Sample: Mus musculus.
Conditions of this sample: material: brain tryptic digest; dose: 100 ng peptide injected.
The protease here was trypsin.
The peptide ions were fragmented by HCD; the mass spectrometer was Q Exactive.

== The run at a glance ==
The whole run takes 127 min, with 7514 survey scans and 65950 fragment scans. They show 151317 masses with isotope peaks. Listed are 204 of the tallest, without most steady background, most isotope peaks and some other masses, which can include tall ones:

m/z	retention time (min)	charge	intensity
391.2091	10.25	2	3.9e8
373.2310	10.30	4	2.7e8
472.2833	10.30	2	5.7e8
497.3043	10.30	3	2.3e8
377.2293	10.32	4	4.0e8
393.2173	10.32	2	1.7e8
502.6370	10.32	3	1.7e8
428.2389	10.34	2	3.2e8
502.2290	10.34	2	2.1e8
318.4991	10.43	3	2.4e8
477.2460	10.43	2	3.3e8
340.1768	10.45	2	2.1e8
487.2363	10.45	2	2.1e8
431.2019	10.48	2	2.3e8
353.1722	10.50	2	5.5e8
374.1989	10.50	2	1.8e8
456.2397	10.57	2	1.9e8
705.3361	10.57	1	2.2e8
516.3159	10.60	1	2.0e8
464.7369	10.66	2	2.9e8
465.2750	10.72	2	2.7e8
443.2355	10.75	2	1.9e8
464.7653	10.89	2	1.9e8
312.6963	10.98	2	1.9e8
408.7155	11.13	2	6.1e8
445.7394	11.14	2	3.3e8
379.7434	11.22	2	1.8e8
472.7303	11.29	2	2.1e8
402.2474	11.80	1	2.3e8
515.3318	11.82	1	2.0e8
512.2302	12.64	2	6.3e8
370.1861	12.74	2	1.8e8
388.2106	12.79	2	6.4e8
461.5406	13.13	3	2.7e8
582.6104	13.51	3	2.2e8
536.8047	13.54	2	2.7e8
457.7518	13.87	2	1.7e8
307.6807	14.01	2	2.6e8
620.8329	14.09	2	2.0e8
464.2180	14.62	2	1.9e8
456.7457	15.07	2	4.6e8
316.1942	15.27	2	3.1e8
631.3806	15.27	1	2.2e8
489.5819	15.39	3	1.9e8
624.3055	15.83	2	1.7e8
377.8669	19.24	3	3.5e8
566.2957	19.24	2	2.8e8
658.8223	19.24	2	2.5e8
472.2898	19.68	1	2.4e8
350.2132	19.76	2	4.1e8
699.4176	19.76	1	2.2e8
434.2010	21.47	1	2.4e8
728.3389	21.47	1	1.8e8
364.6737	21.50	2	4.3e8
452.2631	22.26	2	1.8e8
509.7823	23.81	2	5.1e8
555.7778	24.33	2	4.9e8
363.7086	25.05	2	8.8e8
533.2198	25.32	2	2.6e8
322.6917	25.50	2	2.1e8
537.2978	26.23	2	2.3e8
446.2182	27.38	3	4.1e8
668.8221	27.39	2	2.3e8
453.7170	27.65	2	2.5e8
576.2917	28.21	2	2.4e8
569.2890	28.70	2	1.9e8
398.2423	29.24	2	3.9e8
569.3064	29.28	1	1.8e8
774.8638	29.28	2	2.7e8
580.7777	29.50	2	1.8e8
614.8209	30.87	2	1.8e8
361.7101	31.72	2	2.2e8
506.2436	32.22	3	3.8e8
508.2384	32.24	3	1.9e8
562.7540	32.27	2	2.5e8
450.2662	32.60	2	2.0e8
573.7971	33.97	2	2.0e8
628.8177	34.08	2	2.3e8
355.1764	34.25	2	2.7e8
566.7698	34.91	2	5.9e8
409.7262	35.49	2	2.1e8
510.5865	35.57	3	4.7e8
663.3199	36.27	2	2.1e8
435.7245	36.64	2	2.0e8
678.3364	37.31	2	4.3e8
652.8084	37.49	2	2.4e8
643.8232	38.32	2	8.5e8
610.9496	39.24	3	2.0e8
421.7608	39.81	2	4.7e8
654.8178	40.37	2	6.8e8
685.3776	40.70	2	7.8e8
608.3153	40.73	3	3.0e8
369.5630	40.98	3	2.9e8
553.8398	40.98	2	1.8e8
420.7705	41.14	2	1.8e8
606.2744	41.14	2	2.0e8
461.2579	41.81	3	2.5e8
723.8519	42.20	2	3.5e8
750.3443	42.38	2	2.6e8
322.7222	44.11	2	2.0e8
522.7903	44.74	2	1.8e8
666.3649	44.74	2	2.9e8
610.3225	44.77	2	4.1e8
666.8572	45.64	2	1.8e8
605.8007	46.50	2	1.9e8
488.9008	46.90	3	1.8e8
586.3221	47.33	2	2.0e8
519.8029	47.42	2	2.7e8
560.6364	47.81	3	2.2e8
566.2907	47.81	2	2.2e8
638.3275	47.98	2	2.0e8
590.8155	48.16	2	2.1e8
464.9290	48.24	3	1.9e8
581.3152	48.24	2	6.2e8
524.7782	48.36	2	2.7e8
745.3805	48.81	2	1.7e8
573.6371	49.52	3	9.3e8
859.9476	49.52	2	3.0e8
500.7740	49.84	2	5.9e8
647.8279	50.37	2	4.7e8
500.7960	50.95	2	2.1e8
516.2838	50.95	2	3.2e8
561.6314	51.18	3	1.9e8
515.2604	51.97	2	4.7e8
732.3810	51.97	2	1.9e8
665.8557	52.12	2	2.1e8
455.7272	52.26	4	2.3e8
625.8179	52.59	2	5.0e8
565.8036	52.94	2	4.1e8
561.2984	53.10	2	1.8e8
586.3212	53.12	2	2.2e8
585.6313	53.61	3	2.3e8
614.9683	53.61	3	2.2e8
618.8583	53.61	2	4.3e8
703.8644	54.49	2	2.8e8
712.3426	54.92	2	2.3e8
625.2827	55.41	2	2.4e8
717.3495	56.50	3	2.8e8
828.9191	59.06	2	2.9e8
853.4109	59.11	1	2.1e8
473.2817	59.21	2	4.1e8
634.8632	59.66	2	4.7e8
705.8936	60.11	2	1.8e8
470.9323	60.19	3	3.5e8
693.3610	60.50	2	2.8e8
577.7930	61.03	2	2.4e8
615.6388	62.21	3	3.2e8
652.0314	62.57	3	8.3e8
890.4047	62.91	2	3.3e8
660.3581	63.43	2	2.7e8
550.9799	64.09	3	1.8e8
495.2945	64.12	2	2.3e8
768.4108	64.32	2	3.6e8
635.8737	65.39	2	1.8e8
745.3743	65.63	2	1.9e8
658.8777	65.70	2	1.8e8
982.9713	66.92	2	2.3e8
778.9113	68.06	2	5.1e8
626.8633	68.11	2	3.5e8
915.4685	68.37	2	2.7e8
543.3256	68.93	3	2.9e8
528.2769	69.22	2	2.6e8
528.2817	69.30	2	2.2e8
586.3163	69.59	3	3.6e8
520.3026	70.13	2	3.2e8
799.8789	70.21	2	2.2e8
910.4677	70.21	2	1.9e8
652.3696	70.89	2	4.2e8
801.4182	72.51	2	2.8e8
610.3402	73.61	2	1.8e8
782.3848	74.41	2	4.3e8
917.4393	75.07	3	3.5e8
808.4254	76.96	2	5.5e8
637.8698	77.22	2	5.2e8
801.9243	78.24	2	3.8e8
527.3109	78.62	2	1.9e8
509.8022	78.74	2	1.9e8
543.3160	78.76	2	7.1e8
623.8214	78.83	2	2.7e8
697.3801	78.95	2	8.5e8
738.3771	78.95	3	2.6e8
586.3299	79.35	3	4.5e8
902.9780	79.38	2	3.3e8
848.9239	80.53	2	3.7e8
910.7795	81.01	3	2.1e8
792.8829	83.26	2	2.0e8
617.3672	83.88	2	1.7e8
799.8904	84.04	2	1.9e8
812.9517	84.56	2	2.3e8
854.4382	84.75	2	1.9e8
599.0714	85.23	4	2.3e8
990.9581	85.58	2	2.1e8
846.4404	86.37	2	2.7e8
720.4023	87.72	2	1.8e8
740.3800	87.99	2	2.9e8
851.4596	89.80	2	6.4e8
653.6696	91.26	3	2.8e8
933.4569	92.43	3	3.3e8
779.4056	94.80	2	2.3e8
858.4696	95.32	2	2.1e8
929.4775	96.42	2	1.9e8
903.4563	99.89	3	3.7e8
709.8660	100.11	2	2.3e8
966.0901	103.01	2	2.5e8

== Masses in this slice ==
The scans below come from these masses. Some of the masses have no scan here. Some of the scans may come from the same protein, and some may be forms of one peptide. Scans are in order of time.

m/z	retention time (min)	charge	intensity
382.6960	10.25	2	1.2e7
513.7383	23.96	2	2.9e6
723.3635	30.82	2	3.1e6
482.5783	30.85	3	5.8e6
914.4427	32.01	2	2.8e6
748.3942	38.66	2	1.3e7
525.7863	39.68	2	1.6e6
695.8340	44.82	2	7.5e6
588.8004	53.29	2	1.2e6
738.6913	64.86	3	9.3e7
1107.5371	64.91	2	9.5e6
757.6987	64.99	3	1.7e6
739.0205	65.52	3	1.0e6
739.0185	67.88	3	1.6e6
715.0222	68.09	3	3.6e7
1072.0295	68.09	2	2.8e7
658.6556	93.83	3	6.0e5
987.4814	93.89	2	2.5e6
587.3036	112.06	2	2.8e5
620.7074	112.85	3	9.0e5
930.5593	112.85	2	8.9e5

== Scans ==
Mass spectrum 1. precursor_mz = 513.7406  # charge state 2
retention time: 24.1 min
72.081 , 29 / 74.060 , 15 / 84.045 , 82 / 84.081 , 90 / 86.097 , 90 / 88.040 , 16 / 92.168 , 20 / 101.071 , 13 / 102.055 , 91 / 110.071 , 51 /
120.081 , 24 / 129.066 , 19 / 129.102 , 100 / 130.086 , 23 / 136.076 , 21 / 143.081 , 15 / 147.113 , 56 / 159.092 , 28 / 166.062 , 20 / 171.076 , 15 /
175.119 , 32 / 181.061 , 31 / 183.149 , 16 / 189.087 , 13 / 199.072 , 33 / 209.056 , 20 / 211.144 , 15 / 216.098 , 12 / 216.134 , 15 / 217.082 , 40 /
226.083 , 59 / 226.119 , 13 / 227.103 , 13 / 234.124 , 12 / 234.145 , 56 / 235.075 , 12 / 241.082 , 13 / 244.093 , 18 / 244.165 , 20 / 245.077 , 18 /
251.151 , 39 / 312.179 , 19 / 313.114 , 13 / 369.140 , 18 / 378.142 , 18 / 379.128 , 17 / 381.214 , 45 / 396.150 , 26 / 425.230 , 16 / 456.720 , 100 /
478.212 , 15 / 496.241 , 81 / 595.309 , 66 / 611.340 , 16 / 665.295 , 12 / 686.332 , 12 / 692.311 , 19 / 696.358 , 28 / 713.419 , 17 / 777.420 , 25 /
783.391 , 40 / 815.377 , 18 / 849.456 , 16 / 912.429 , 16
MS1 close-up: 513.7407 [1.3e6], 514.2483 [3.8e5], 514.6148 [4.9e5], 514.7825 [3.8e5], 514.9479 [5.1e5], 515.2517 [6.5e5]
Marked peaks:
147.11 → y1 +K
234.15 → y2 +S
381.21 → y3 +F
496.24 → y4 +D
595.31 → y5 +V
696.36 → y6 +T
783.39 → y7 +S
244.09 → b2 +EN
129.10 → y1-H2O
130.09 → y1-NH3
216.13 → y2-H2O
226.08 → b2-H2O
313.11 → b3-H2O
102.06 → a1
216.10 → a2
72.08 → imm V
74.06 → imm T
84.05 → imm E-H2O
84.08 → imm K-NH3
88.04 → imm D
120.08 → imm F
Peptide call: ENSTVDFSK, 99%
From: Sodium-driven chloride bicarbonate exchanger (Slc4a10, Q5DTL9) (or a close relative)

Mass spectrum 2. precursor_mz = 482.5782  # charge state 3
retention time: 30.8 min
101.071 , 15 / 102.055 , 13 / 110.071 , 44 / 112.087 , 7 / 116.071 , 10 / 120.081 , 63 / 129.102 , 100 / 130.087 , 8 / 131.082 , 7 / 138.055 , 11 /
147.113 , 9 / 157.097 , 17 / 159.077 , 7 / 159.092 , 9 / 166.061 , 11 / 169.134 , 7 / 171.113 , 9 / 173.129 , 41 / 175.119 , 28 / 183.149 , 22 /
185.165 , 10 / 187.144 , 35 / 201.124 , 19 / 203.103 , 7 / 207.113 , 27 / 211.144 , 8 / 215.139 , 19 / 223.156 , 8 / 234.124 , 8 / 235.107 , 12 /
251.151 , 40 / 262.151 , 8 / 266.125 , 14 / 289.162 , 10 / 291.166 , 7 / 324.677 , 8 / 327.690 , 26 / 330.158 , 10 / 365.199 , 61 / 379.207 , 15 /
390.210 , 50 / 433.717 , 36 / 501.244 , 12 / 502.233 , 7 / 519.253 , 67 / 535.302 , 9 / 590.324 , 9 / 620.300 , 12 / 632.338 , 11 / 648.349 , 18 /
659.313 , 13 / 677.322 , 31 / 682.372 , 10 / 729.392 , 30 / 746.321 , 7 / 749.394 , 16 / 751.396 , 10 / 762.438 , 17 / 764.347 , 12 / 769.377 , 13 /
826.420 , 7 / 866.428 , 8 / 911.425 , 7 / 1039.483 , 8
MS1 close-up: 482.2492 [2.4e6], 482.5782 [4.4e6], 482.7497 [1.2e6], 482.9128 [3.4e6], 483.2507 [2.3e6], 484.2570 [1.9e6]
Marked peaks:
175.12 → y1 +R
289.16 → y2 +N
390.21 → y3 +T
519.25 → y4 +E
620.30 → y5 +T
677.32 → y6 +G
764.35 → y7 +S
911.43 → y8 +F
1039.48 → y9 +Q
157.10 → b2 +GV
535.30 → b5 +LHQ
682.37 → b6 +F
826.42 → b8 +SG
501.24 → y4-H2O
659.31 → y6-H2O
330.16 → y6-H2O++
751.40 → b7-H2O
129.10 → a2
131.08 → int. GT-CO
159.08 → int. GT
207.11 → int. FS-CO
223.16 → int. LH-CO
235.11 → int. FS
251.15 → int. LH
266.13 → int. HQ
379.21 → int. LHQ
101.07 → imm Q
102.06 → imm E
110.07 → imm H
112.09 → imm R-NH3
120.08 → imm F
Peptide call: GVLHQFSGTETNR, 99%
From: Adenylate kinase 4, mitochondrial (Ak4, Q9WUR9)

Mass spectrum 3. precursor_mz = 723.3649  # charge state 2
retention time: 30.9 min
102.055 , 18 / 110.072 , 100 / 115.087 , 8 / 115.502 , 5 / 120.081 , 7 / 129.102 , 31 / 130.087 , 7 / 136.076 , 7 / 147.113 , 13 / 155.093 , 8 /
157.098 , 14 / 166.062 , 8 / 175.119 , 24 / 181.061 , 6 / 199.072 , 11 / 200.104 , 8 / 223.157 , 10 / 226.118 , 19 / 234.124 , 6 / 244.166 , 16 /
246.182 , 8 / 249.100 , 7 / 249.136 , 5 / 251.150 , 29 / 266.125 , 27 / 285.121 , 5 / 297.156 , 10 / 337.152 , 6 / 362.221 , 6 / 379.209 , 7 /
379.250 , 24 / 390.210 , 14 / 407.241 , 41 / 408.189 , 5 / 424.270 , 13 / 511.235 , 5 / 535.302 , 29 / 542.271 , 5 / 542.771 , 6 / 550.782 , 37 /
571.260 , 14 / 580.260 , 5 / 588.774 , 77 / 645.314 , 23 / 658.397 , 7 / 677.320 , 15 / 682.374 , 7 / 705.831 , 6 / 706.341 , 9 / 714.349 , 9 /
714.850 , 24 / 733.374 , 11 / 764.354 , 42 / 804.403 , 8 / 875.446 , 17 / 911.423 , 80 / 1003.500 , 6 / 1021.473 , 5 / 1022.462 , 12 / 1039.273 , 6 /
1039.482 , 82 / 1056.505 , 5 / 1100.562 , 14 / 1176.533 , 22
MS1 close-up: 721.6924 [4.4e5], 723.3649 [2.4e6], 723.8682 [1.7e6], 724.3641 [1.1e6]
The same neutral mass as scan 2, in a different charge state and at about the same time. The peaks in common include that scan's b5, b6, y1, y3, y6, y7, y8 and y9.
Marked peaks:
175.12 → y1 +R
390.21 → y3 +TN
677.32 → y6 +GTE
764.35 → y7 +S
911.42 → y8 +F
1039.48 → y9 +Q
1176.53 → y10 +H
588.77 → y10++
645.31 → y11++ +L
157.10 → b2 +GV
407.24 → b4 +LH
535.30 → b5 +Q
682.37 → b6 +F
1056.51 → b10
1021.47 → y9-H2O
1022.46 → y9-NH3
511.24 → y9-H2O++
580.26 → y10-NH3++
129.10 → a2
714.35 → prec-H2O++
714.85 → prec-NH3++
223.16 → int. LH-CO
251.15 → int. LH
266.13 → int. HQ
379.21 → int. LHQ
102.06 → imm E
110.07 → imm H
120.08 → imm F
Peptide call: GVLHQFSGTETNR, 99%
From: Adenylate kinase 4, mitochondrial (Ak4, Q9WUR9)
Likely co-fragmented peptide: ESEPQAAADATEVK, charge 2, m/z 723.34; its peaks: y1 147.11, y2 246.18, y7 733.37, y9 875.45, y10 1003.50, y11 1100.56

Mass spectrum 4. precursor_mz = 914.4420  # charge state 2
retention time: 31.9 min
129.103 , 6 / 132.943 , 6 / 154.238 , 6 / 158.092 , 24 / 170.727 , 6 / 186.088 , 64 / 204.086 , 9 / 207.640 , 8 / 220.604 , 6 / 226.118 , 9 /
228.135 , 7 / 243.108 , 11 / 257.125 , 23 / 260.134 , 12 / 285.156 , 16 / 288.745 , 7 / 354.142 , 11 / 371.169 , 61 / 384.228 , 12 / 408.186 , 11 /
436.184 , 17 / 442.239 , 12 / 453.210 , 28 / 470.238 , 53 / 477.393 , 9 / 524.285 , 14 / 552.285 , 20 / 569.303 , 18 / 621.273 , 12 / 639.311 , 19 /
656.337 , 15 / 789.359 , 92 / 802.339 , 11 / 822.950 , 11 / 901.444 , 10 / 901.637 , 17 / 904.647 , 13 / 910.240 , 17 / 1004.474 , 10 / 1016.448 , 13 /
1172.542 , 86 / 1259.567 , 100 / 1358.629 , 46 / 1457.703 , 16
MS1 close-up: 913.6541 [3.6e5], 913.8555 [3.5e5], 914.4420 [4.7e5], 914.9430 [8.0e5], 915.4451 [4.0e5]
Marked peaks:
621.27 → y5
789.36 → y7 +PA
1172.54 → y11
1259.57 → y12 +S
1358.63 → y13 +V
1457.70 → y14 +V
186.09 → b2 +NA
243.11 → b3 +G
371.17 → b4 +Q
470.24 → b5 +V
569.30 → b6 +V
656.34 → b7 +S
129.10 → y1-H2O
354.14 → b4-NH3
453.21 → b5-NH3
552.29 → b6-NH3
639.31 → b7-NH3
158.09 → a2
442.24 → a5
226.12 → int. PQ
228.14 → int. QV
257.13 → int. AGQ
285.16 → int. GQV
Peptide call: NAGQVVSPQSAPAC[+57.0215]AENK, 90%
From: Sodium-driven chloride bicarbonate exchanger (Slc4a10, Q5DTL9)

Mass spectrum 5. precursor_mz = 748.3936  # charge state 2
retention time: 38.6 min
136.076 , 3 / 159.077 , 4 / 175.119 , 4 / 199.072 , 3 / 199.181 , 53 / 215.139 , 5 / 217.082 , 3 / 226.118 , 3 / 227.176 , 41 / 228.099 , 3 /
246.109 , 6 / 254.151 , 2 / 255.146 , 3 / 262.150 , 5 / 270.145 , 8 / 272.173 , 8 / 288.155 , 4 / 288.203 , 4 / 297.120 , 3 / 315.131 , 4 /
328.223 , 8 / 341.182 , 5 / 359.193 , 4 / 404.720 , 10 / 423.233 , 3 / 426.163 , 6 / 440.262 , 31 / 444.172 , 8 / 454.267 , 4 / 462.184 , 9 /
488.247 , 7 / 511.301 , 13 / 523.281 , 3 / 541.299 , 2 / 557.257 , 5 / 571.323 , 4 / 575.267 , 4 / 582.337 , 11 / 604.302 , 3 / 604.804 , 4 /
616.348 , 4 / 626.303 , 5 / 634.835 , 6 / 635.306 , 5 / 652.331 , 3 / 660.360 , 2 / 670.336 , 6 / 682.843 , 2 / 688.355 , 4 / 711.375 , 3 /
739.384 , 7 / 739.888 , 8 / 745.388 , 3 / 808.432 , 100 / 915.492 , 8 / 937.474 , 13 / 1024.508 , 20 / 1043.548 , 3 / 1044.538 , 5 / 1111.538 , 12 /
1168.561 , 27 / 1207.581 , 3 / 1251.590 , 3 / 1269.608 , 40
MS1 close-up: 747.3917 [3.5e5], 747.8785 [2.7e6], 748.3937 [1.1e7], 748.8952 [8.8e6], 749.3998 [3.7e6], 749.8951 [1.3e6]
Marked peaks:
175.12 → y1 +R
272.17 → y2 +P
440.26 → y4 +PA
511.30 → y5 +A
582.34 → y6 +A
711.38 → y7 +E
808.43 → y8 +P
404.72 → y8++
937.47 → y9 +E
1024.51 → y10 +S
1111.54 → y11 +S
1168.56 → y12 +G
1269.61 → y13 +T
635.31 → y13++
227.18 → b2 +IL
328.22 → b3 +T
688.36 → b7
255.15 → y2-NH3
423.23 → y4-NH3
1251.59 → y13-H2O
626.30 → y13-H2O++
682.84 → y14-H2O++
454.27 → b5-H2O
541.30 → b6-H2O
670.34 → b7-H2O
199.18 → a2
660.36 → a7
739.38 → prec-H2O++
159.08 → int. TG
199.07 → int. SE-H2O
215.14 → int. LT
217.08 → int. SE
228.10 → int. TGS-H2O
246.11 → int. TGS
359.19 → int. LTGS
739.89 → prec-H2O++ iso1
Peptide call: ILTGSSEPEAAPAPR, 99%
From: ProSAAS (Pcsk1n, Q9QXV0)

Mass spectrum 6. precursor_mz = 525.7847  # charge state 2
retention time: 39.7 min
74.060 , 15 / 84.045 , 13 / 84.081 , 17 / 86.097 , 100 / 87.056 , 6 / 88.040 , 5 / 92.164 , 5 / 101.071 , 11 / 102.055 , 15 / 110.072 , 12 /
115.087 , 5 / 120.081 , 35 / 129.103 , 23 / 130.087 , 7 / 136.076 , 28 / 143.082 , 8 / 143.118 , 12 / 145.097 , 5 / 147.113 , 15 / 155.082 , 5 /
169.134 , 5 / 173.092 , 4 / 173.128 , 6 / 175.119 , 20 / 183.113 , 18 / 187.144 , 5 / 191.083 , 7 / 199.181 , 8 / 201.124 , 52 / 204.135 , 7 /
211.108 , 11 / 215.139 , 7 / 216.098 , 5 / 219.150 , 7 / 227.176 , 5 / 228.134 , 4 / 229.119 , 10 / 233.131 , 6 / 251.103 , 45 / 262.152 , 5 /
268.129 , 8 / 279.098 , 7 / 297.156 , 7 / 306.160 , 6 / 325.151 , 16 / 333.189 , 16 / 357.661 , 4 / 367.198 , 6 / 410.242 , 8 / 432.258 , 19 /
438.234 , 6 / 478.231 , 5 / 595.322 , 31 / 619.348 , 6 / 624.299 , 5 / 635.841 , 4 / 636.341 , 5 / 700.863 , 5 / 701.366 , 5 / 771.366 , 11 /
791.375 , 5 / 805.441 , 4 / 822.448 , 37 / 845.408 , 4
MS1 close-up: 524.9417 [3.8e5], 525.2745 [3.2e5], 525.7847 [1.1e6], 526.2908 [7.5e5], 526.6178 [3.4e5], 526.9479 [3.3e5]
Marked peaks:
175.12 → y1 +R
262.15 → y2 +S
333.19 → y3 +A
432.26 → y4 +V
595.32 → y5 +Y
822.45 → y8 +GGL
229.12 → b2 +EV
211.11 → b2-H2O
268.13 → b3-H2O
325.15 → b4-H2O
438.23 → b5-H2O
102.06 → a1
201.12 → a2
228.13 → int. GGL
84.05 → imm E-H2O
86.10 → imm L/I
136.08 → imm Y
Peptide call: EVGGLYVASR, 99%
From: Arf-GAP with SH3 domain, ANK repeat and PH domain-containing protein 1 (Asap1, Q9QWY8)

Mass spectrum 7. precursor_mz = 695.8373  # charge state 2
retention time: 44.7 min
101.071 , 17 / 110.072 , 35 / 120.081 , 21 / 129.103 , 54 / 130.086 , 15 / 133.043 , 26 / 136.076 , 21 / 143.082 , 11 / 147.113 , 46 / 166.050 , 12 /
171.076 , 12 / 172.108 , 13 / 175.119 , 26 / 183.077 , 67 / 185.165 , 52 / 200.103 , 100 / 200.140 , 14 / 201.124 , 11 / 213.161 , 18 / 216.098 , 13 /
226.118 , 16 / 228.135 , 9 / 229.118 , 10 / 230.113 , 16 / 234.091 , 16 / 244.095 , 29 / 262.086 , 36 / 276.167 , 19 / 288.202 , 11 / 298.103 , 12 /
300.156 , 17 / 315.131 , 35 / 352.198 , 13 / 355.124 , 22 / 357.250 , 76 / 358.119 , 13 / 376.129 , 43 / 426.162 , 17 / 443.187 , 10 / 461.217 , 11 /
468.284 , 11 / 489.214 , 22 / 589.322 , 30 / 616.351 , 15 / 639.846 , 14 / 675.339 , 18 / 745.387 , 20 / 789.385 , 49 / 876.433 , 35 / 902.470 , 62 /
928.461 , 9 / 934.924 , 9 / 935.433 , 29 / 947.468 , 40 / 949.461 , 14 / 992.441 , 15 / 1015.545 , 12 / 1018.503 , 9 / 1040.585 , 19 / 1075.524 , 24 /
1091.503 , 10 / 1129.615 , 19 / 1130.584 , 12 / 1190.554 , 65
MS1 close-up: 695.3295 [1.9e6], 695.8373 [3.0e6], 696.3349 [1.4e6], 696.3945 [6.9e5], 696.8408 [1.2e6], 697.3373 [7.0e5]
Marked peaks:
175.12 → y1 +R
288.20 → y2 +L
675.34 → y6
789.39 → y7 +N
902.47 → y8 +L
262.09 → b2 +C[+57.0215]T
376.13 → b3 +N
489.21 → b4 +I
358.12 → b3-H2O
133.04 → a1
234.09 → a2
461.22 → a4
300.16 → int. GEL
Peptide call: C[+57.0215]TNILNSNGELR, 90%
From: Calcium-transporting ATPase (Atp2b3, Q0VF55)

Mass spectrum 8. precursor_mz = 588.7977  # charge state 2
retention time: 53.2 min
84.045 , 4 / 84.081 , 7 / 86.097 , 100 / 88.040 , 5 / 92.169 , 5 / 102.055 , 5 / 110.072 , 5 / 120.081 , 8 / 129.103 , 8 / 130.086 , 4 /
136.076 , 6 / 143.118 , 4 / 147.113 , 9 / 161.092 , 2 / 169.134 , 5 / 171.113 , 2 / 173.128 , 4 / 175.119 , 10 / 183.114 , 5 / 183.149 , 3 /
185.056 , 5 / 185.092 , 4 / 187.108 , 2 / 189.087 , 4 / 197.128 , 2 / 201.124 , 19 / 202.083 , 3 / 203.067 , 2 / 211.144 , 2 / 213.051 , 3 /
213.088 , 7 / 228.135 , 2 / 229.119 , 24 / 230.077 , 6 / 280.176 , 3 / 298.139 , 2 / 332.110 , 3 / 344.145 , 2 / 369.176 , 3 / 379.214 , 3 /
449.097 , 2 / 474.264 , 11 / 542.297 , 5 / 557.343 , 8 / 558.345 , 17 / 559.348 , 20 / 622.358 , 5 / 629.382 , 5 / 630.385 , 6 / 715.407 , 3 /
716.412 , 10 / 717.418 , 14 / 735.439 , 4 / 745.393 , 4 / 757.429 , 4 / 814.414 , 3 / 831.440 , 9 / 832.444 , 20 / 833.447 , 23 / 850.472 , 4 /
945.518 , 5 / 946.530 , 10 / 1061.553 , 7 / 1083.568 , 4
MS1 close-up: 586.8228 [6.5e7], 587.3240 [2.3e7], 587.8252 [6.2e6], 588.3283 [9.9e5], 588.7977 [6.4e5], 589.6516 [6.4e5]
Marked peaks:
147.11 → y1 +K
622.36 → y6
735.44 → y7 +L
850.47 → y8 +D
474.26 → y9++ +P
1061.55 → y10 +N
230.08 → b2 +DN
129.10 → y1-H2O
130.09 → y1-NH3
717.42 → y7-H2O
832.44 → y8-H2O
833.45 → y8-NH3
213.05 → b2-NH3
88.04 → a1
202.08 → a2
143.12 → int. LG-CO
171.11 → int. LG
185.09 → int. PD-CO
201.12 → int. DL-CO
213.09 → int. PD
229.12 → int. DL
84.08 → imm K-NH3
86.10 → imm L/I
120.08 → imm F
Peptide call: DNPDLGTAFVK, 99%
From: Arf-GAP with SH3 domain, ANK repeat and PH domain-containing protein 1 (Asap1, Q9QWY8)

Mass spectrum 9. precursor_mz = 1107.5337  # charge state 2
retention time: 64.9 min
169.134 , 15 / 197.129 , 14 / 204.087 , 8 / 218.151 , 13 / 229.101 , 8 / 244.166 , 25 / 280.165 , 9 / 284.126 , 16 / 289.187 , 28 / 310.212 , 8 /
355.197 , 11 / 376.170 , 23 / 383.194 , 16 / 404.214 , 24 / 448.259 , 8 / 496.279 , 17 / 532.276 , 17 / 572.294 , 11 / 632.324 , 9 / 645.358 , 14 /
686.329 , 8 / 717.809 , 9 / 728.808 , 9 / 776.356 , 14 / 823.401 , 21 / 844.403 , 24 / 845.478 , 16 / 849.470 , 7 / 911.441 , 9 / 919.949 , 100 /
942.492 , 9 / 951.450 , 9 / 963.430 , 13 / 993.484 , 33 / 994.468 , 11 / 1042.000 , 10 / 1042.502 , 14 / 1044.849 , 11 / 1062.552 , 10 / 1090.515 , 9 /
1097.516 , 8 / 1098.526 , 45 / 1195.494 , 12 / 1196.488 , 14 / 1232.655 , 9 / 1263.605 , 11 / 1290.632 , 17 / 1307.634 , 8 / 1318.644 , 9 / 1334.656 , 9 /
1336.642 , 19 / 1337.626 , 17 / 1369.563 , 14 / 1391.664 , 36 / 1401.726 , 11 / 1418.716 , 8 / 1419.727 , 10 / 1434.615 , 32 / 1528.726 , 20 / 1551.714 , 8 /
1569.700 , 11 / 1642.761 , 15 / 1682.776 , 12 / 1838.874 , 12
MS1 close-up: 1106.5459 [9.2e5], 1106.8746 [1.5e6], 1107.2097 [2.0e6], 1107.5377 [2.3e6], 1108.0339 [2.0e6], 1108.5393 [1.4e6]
Marked peaks:
218.15 → y2 +AK
289.19 → y3 +A
404.21 → y4 +D
532.28 → y5 +Q
645.36 → y6 +L
845.48 → y8 +SL
1263.61 → y12
1334.66 → y13 +A
1391.66 → y14 +G
1528.73 → y15 +H
1642.76 → y16 +N
1838.87 → y18 +PV
919.95 → y18++
993.48 → y19++ +F
1042.00 → y20++ +P
229.10 → b2 +MP
376.17 → b3 +F
572.29 → b5 +PV
686.33 → b6 +N
823.40 → b7 +H
951.45 → b9 +GA
1369.56 → b13
728.81 → b14++ +S
1569.70 → b15 +L
1682.78 → b16 +L
963.43 → b18++ +QD
942.49 → y9-H2O
911.44 → y18-NH3++
1551.71 → b15-H2O
776.36 → b15-H2O++
1098.53 → prec-H2O++
169.13 → int. PV-CO
197.13 → int. PV
1042.50 → y20++ iso1
Peptide call: MPFPVNHGASSEDSLLQDAAK, 99%
From: Ubiquitin carboxyl-terminal hydrolase isozyme L1 (Uchl1, Q9R0P9)

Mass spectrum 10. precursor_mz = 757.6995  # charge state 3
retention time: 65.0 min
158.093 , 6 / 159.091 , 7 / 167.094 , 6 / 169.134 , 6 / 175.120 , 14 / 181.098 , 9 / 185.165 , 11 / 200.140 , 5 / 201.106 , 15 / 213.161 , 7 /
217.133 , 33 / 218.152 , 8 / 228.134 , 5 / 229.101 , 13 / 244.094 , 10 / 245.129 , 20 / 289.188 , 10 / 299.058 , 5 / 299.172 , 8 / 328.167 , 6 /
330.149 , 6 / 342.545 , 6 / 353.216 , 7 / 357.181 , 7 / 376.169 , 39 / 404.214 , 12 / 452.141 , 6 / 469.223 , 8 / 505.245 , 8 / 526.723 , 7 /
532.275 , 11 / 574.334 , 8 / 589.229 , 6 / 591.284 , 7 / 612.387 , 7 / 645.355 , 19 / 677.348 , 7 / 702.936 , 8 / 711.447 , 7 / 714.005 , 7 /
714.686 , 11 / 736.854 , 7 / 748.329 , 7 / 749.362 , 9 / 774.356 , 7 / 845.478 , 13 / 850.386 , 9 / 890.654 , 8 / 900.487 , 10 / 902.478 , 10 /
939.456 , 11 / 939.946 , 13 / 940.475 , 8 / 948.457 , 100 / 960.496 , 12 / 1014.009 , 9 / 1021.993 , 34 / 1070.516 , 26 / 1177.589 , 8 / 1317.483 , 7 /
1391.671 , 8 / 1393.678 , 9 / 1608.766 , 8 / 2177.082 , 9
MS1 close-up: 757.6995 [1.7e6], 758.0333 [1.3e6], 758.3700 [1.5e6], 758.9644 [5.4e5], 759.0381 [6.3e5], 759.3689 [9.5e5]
Compared with scan 9, the neutral mass is about 57.02 Da heavier. Shared peaks include scan 9's b3, y2, y3, y4, y5, y6, y8 and y14. Moved by the same mass, divided by the ion's charge: scan 9's y18++ to 948.46, y19++ to 1021.99, y20++ to 1070.52.
Marked peaks:
218.15 → y2 +AK
289.19 → y3 +A
404.21 → y4 +D
532.28 → y5 +Q
645.36 → y6 +L
845.48 → y8 +SL
960.50 → y9 +D
1391.67 → y14
850.39 → y16++ +NH[+57.0215]
948.46 → y18++ +PV
1021.99 → y19++ +F
1070.52 → y20++ +P
229.10 → b2 +MP
376.17 → b3 +F
469.22 → b8++
200.14 → y2-H2O
939.46 → y18-H2O++
939.95 → y18-NH3++
748.33 → b14-H2O++
201.11 → a2
217.13 → int. PF-CO
244.09 → int. QD
245.13 → int. PF
Peptide call: MPFPVNH[+57.0215]GASSEDSLLQDAAK, 70%
From: Ubiquitin carboxyl-terminal hydrolase isozyme L1 (Uchl1, Q9R0P9), if the peptide is right

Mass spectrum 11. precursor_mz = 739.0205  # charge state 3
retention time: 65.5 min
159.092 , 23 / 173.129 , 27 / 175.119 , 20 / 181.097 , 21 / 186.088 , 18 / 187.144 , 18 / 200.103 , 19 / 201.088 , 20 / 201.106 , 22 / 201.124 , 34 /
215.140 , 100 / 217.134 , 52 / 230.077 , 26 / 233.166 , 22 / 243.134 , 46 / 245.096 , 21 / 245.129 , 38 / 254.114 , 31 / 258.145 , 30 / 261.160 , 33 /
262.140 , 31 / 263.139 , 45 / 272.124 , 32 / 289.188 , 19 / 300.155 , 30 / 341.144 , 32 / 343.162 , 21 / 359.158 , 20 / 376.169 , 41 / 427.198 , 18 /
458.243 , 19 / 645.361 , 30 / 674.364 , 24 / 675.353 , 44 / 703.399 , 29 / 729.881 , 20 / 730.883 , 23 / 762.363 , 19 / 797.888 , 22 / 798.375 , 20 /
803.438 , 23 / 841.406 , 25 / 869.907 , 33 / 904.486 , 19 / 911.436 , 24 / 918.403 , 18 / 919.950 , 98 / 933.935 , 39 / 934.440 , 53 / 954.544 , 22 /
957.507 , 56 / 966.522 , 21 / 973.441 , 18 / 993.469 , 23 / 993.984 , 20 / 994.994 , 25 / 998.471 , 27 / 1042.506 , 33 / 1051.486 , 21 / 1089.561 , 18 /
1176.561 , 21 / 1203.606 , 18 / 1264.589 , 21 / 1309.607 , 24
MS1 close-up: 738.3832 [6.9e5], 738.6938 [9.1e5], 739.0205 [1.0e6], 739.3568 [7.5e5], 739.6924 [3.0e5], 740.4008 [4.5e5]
Marked peaks:
289.19 → y3 +AAK
645.36 → y6 +LQD
1089.56 → y10
1176.56 → y11 +S
919.95 → y18++
993.47 → y19++ +F
376.17 → b3 +MPF
201.12 → y2-NH3
911.44 → y18-NH3++
934.44 → b9-NH3
201.11 → a2
458.24 → int. FPVN
Peptide call: MPFPVNHGASSEDSLLQDAAK selected as M+1, 30%
From: Ubiquitin carboxyl-terminal hydrolase isozyme L1 (Uchl1, Q9R0P9), if the peptide is right

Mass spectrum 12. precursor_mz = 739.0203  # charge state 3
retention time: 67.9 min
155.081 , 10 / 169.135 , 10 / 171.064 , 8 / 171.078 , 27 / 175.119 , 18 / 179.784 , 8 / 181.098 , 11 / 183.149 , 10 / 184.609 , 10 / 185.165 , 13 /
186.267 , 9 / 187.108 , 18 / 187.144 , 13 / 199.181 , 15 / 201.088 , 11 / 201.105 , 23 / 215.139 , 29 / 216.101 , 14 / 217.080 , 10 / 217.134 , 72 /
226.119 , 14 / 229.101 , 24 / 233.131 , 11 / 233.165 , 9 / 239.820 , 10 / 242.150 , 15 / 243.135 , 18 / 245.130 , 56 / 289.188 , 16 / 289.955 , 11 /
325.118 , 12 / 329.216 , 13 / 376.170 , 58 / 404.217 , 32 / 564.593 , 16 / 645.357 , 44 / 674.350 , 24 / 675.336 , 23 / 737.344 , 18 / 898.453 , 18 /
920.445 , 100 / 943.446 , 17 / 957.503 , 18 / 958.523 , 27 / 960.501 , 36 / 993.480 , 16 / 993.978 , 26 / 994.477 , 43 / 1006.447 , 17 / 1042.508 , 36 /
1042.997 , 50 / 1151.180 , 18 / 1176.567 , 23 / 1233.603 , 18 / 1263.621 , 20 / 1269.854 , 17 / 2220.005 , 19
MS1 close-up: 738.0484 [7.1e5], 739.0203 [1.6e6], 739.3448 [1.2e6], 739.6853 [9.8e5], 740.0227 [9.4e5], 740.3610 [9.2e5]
Against scan 9, this peptide measures about 0.99 Da heavier. The peaks in common include scan 9's b2, b3, y3, y4, y6 and y12. Moved by the same mass, divided by the ion's charge: scan 9's y18++ to 920.45, y19++ to 993.98, y20++ to 1042.51.
Marked peaks:
289.19 → y3 +AAK
404.22 → y4 +D
645.36 → y6 +LQ
960.50 → y9 +DSL
1176.57 → y11 +SE
1263.62 → y12 +S
920.45 → y18++
993.98 → y19++ +F
1042.51 → y20++ +P
229.10 → b2 +MP
376.17 → b3 +F
201.11 → a2
216.10 → int. GAS
994.48 → y19++ iso1
Peptide call: MPFPVN[+0.9840]HGASSEDSLLQDAAK, 80%
From: Ubiquitin carboxyl-terminal hydrolase isozyme L1 (Uchl1, Q9R0P9), if the peptide is right

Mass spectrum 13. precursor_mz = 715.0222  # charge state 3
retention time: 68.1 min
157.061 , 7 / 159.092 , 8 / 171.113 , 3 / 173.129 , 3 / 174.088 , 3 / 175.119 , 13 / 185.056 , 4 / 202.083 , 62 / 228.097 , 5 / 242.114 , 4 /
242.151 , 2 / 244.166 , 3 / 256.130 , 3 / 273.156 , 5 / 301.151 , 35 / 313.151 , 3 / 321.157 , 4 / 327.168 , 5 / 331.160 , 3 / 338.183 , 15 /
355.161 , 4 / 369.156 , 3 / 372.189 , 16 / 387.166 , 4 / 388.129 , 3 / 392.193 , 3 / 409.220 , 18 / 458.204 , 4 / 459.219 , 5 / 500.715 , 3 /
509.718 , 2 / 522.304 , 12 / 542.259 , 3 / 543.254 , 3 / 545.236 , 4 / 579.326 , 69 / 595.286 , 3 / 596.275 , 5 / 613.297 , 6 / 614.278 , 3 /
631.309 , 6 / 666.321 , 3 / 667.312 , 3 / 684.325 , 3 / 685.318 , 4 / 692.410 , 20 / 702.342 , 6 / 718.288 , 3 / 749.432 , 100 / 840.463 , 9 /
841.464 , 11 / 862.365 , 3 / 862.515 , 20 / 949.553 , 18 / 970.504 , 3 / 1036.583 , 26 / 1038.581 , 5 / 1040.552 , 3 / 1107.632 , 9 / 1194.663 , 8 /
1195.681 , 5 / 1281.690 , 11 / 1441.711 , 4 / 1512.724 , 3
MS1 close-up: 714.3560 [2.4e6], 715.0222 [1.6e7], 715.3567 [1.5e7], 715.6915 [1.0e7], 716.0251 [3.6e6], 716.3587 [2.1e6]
Marked peaks:
175.12 → y1 +R
338.18 → y2 +Y
409.22 → y3 +A
522.30 → y4 +L
579.33 → y5 +G
692.41 → y6 +L
749.43 → y7 +G
862.52 → y8 +L
949.55 → y9 +S
1036.58 → y10 +S
1281.69 → y13 +SSA
1441.71 → y14 +C[+57.0215]
202.08 → b2 +SN
301.15 → b3 +V
372.19 → b4 +A
459.22 → b5 +S
631.31 → b7 +TA
702.34 → b8 +A
862.37 → b9 +C[+57.0215]
321.16 → y2-NH3
392.19 → y3-NH3
185.06 → b2-NH3
355.16 → b4-NH3
542.26 → b6-H2O
613.30 → b7-H2O
614.28 → b7-NH3
684.33 → b8-H2O
685.32 → b8-NH3
174.09 → a2
273.16 → a3
171.11 → int. VA
242.15 → int. GLA
331.16 → int. ASTA
Peptide call: SNVASTAAC[+57.0215]SSASSLGLGLAYR, 99%
From: Alpha-internexin (Ina, P46660)

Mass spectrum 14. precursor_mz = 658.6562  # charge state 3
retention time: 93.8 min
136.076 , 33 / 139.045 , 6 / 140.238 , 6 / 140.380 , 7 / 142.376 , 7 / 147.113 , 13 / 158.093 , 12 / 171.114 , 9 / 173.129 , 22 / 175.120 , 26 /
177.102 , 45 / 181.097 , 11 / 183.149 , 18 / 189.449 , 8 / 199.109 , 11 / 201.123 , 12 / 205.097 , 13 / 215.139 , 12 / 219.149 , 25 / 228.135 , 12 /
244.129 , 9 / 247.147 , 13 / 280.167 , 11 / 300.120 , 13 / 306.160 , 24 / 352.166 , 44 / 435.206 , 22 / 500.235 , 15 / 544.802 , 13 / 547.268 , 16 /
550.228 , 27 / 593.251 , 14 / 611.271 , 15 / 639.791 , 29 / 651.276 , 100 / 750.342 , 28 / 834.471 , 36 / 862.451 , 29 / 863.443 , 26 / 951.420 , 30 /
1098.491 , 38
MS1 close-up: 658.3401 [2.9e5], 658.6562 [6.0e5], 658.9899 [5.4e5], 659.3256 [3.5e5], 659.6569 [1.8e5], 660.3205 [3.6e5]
Marked peaks:
175.12 → y1 +R
306.16 → y2 +M
435.21 → y3 +E
550.23 → y4 +D
651.28 → y5 +T
750.34 → y6 +V
951.42 → y8 +SN
1098.49 → y9 +F
205.10 → b2 +GF
352.17 → b3 +F
158.09 → y1-NH3
177.10 → a2
171.11 → int. PT-CO
173.13 → int. TV-CO
181.10 → int. PT-H2O
199.11 → int. PT
201.12 → int. TV
219.15 → int. FV-CO
228.14 → int. VQ
247.15 → int. FV
Peptide call: GFFVQPTVFSNVTDEMR, 99%
From: Aldehyde dehydrogenase 1A1 (Aldh1a1, P24549) (or a close relative)

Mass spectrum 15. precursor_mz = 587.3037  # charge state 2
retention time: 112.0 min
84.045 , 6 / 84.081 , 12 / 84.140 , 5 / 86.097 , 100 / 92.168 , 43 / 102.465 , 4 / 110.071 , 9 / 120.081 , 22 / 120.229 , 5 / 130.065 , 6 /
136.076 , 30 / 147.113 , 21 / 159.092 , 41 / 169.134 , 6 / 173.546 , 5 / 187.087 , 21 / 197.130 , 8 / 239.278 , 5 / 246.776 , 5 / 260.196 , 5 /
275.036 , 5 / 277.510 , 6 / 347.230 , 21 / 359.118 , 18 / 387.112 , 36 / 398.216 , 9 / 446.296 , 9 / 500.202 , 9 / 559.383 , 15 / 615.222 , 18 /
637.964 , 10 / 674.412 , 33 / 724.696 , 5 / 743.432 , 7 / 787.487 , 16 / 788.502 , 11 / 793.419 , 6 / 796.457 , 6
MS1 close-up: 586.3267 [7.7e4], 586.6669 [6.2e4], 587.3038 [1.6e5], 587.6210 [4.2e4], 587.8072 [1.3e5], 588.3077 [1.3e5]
Marked peaks:
147.11 → y1 +K
260.20 → y2 +L
347.23 → y3 +S
446.30 → y4 +V
559.38 → y5 +L
674.41 → y6 +D
787.49 → y7 +L
387.11 → b3 +C[+39.9949]GW
500.20 → b4 +L
615.22 → b5 +D
359.12 → a3
84.08 → imm K-NH3
86.10 → imm L/I
159.09 → imm W
Peptide call: C[+39.9949]GWLDLVSLK, 70%
From: Adenylosuccinate synthetase isozyme 2 (Adss2, P46664), if the peptide is right

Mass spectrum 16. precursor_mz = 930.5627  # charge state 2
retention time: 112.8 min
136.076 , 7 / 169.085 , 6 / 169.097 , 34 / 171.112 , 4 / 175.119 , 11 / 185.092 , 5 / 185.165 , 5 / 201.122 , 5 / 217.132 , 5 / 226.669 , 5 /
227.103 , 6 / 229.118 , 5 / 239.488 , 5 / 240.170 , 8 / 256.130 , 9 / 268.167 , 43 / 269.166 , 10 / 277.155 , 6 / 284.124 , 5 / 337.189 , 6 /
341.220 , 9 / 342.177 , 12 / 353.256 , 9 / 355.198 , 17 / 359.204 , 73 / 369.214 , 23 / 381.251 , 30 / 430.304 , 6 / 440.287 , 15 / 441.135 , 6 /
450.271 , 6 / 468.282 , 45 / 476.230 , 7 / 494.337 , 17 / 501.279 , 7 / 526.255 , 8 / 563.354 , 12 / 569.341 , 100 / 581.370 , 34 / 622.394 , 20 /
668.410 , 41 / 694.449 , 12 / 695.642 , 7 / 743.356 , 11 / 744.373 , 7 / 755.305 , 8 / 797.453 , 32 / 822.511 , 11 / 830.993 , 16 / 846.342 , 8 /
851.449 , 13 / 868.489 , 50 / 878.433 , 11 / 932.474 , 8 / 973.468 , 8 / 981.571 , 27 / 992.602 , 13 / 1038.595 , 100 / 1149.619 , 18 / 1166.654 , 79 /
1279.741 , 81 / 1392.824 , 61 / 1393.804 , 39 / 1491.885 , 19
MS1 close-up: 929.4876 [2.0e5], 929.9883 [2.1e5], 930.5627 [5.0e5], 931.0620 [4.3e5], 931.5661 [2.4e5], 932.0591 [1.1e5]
Marked peaks:
175.12 → y1 +R
359.20 → y3 +PS
569.34 → y5 +PI
668.41 → y6 +V
797.45 → y7 +E
868.49 → y8 +A
981.57 → y9 +L
1038.60 → y10 +G
1166.65 → y11 +Q
1279.74 → y12 +L
1392.82 → y13 +L
1491.89 → y14 +V
201.12 → b2 +LS
369.21 → b4 +PA
468.28 → b5 +V
581.37 → b6 +L
694.45 → b7 +L
822.51 → b8 +Q
342.18 → y3-NH3
1149.62 → y11-NH3
450.27 → b5-H2O
563.35 → b6-H2O
341.22 → a4
440.29 → a5
169.10 → int. PA
171.11 → int. AV
185.09 → int. SP
229.12 → int. EV
256.13 → int. SPA
268.17 → int. PAV
355.20 → int. SPAV
381.25 → int. PAVL
494.34 → int. PAVLL
622.39 → int. PAVLLQ
Peptide call: LSPAVLLQGLAEVPIPSR, 99%
From: Sodium-driven chloride bicarbonate exchanger (Slc4a10, Q5DTL9)

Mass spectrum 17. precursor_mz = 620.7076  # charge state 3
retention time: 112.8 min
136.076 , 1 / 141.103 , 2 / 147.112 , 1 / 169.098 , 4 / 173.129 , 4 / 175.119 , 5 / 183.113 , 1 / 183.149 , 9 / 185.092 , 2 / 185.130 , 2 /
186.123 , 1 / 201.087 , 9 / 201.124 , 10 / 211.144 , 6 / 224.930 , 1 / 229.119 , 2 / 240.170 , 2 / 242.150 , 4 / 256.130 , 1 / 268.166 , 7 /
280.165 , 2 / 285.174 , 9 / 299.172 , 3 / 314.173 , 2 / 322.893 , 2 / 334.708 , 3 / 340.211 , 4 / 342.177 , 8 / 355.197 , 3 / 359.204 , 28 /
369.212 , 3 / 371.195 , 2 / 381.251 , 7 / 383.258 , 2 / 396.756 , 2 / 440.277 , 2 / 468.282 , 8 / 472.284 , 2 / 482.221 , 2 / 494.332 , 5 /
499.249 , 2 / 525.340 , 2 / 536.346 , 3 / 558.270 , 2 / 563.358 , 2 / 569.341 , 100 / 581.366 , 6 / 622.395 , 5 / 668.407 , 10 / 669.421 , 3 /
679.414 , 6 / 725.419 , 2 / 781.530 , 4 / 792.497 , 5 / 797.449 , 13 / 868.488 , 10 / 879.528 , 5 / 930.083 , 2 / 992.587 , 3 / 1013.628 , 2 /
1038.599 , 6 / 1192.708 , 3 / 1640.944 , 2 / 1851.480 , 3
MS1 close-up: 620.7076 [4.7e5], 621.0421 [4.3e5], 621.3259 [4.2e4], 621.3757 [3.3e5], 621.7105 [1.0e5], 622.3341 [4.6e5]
The same neutral mass as scan 16, in a different charge state and at about the same time. The peaks in common include scan 16's b6, y1, y3, y5, y6, y7, y8 and y10.
Marked peaks:
175.12 → y1 +R
359.20 → y3 +PS
472.28 → y4 +I
569.34 → y5 +P
285.17 → y5++
668.41 → y6 +V
334.71 → y6++
797.45 → y7 +E
868.49 → y8 +A
1038.60 → y10 +GL
201.12 → b2 +LS
369.21 → b4 +PA
468.28 → b5 +V
581.37 → b6 +L
879.53 → b9 +LQG
342.18 → y3-NH3
183.11 → b2-H2O
280.17 → b3-H2O
563.36 → b6-H2O
173.13 → a2
141.10 → int. PA-CO
169.10 → int. PA
183.15 → int. PI-CO
185.09 → int. SP
185.13 → int. LA
201.09 → int. AE
211.14 → int. PI
229.12 → int. EV
242.15 → int. LQ
256.13 → int. SPA
268.17 → int. PAV
299.17 → int. LQG
314.17 → int. LAE
355.20 → int. SPAV
371.20 → int. GLAE
381.25 → int. PAVL
494.33 → int. PAVLL
622.40 → int. PAVLLQ
Peptide call: LSPAVLLQGLAEVPIPSR, 99%
From: Sodium-driven chloride bicarbonate exchanger (Slc4a10, Q5DTL9)

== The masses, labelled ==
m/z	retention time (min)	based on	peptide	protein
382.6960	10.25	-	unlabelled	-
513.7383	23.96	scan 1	ENSTVDFSK	Slc4a10 (or a close relative)
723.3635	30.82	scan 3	GVLHQFSGTETNR	Ak4
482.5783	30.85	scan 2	GVLHQFSGTETNR	Ak4
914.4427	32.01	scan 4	NAGQVVSPQSAPAC[+57.0215]AENK	Slc4a10
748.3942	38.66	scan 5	ILTGSSEPEAAPAPR	Pcsk1n
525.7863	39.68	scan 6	EVGGLYVASR	Asap1
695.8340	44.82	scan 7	C[+57.0215]TNILNSNGELR	Atp2b3
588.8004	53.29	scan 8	DNPDLGTAFVK	Asap1
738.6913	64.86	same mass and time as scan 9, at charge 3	MPFPVNHGASSEDSLLQDAAK	Uchl1
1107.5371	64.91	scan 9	MPFPVNHGASSEDSLLQDAAK	Uchl1
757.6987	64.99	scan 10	MPFPVNH[+57.0215]GASSEDSLLQDAAK (uncertain)	Uchl1, if the peptide is right
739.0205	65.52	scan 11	MPFPVNHGASSEDSLLQDAAK selected as M+1 (only a guess)	Uchl1, if the peptide is right
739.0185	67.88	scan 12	MPFPVN[+0.9840]HGASSEDSLLQDAAK (uncertain)	Uchl1, if the peptide is right
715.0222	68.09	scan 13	SNVASTAAC[+57.0215]SSASSLGLGLAYR	Ina
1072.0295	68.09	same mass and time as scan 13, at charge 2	SNVASTAAC[+57.0215]SSASSLGLGLAYR	Ina
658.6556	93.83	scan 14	GFFVQPTVFSNVTDEMR	Aldh1a1 (or a close relative)
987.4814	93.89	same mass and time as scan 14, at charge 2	GFFVQPTVFSNVTDEMR	Aldh1a1 (or a close relative)
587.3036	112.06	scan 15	C[+39.9949]GWLDLVSLK (uncertain)	Adss2, if the peptide is right
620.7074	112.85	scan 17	LSPAVLLQGLAEVPIPSR	Slc4a10
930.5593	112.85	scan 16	LSPAVLLQGLAEVPIPSR	Slc4a10

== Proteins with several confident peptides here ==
- Scans 1, 4, 16 and 17: 3 peptides of Sodium-driven chloride bicarbonate exchanger (Slc4a10, Q5DTL9). These scans cover residues 255-272, 278-286 and 352-369 of its 1118 residues. 1 of the peptides could also come from a close relative.
- Scans 6 and 8: 2 peptides of Arf-GAP with SH3 domain, ANK repeat and PH domain-containing protein 1 (Asap1, Q9QWY8). These scans cover residues 110-120 and 303-312 of its 1147 residues.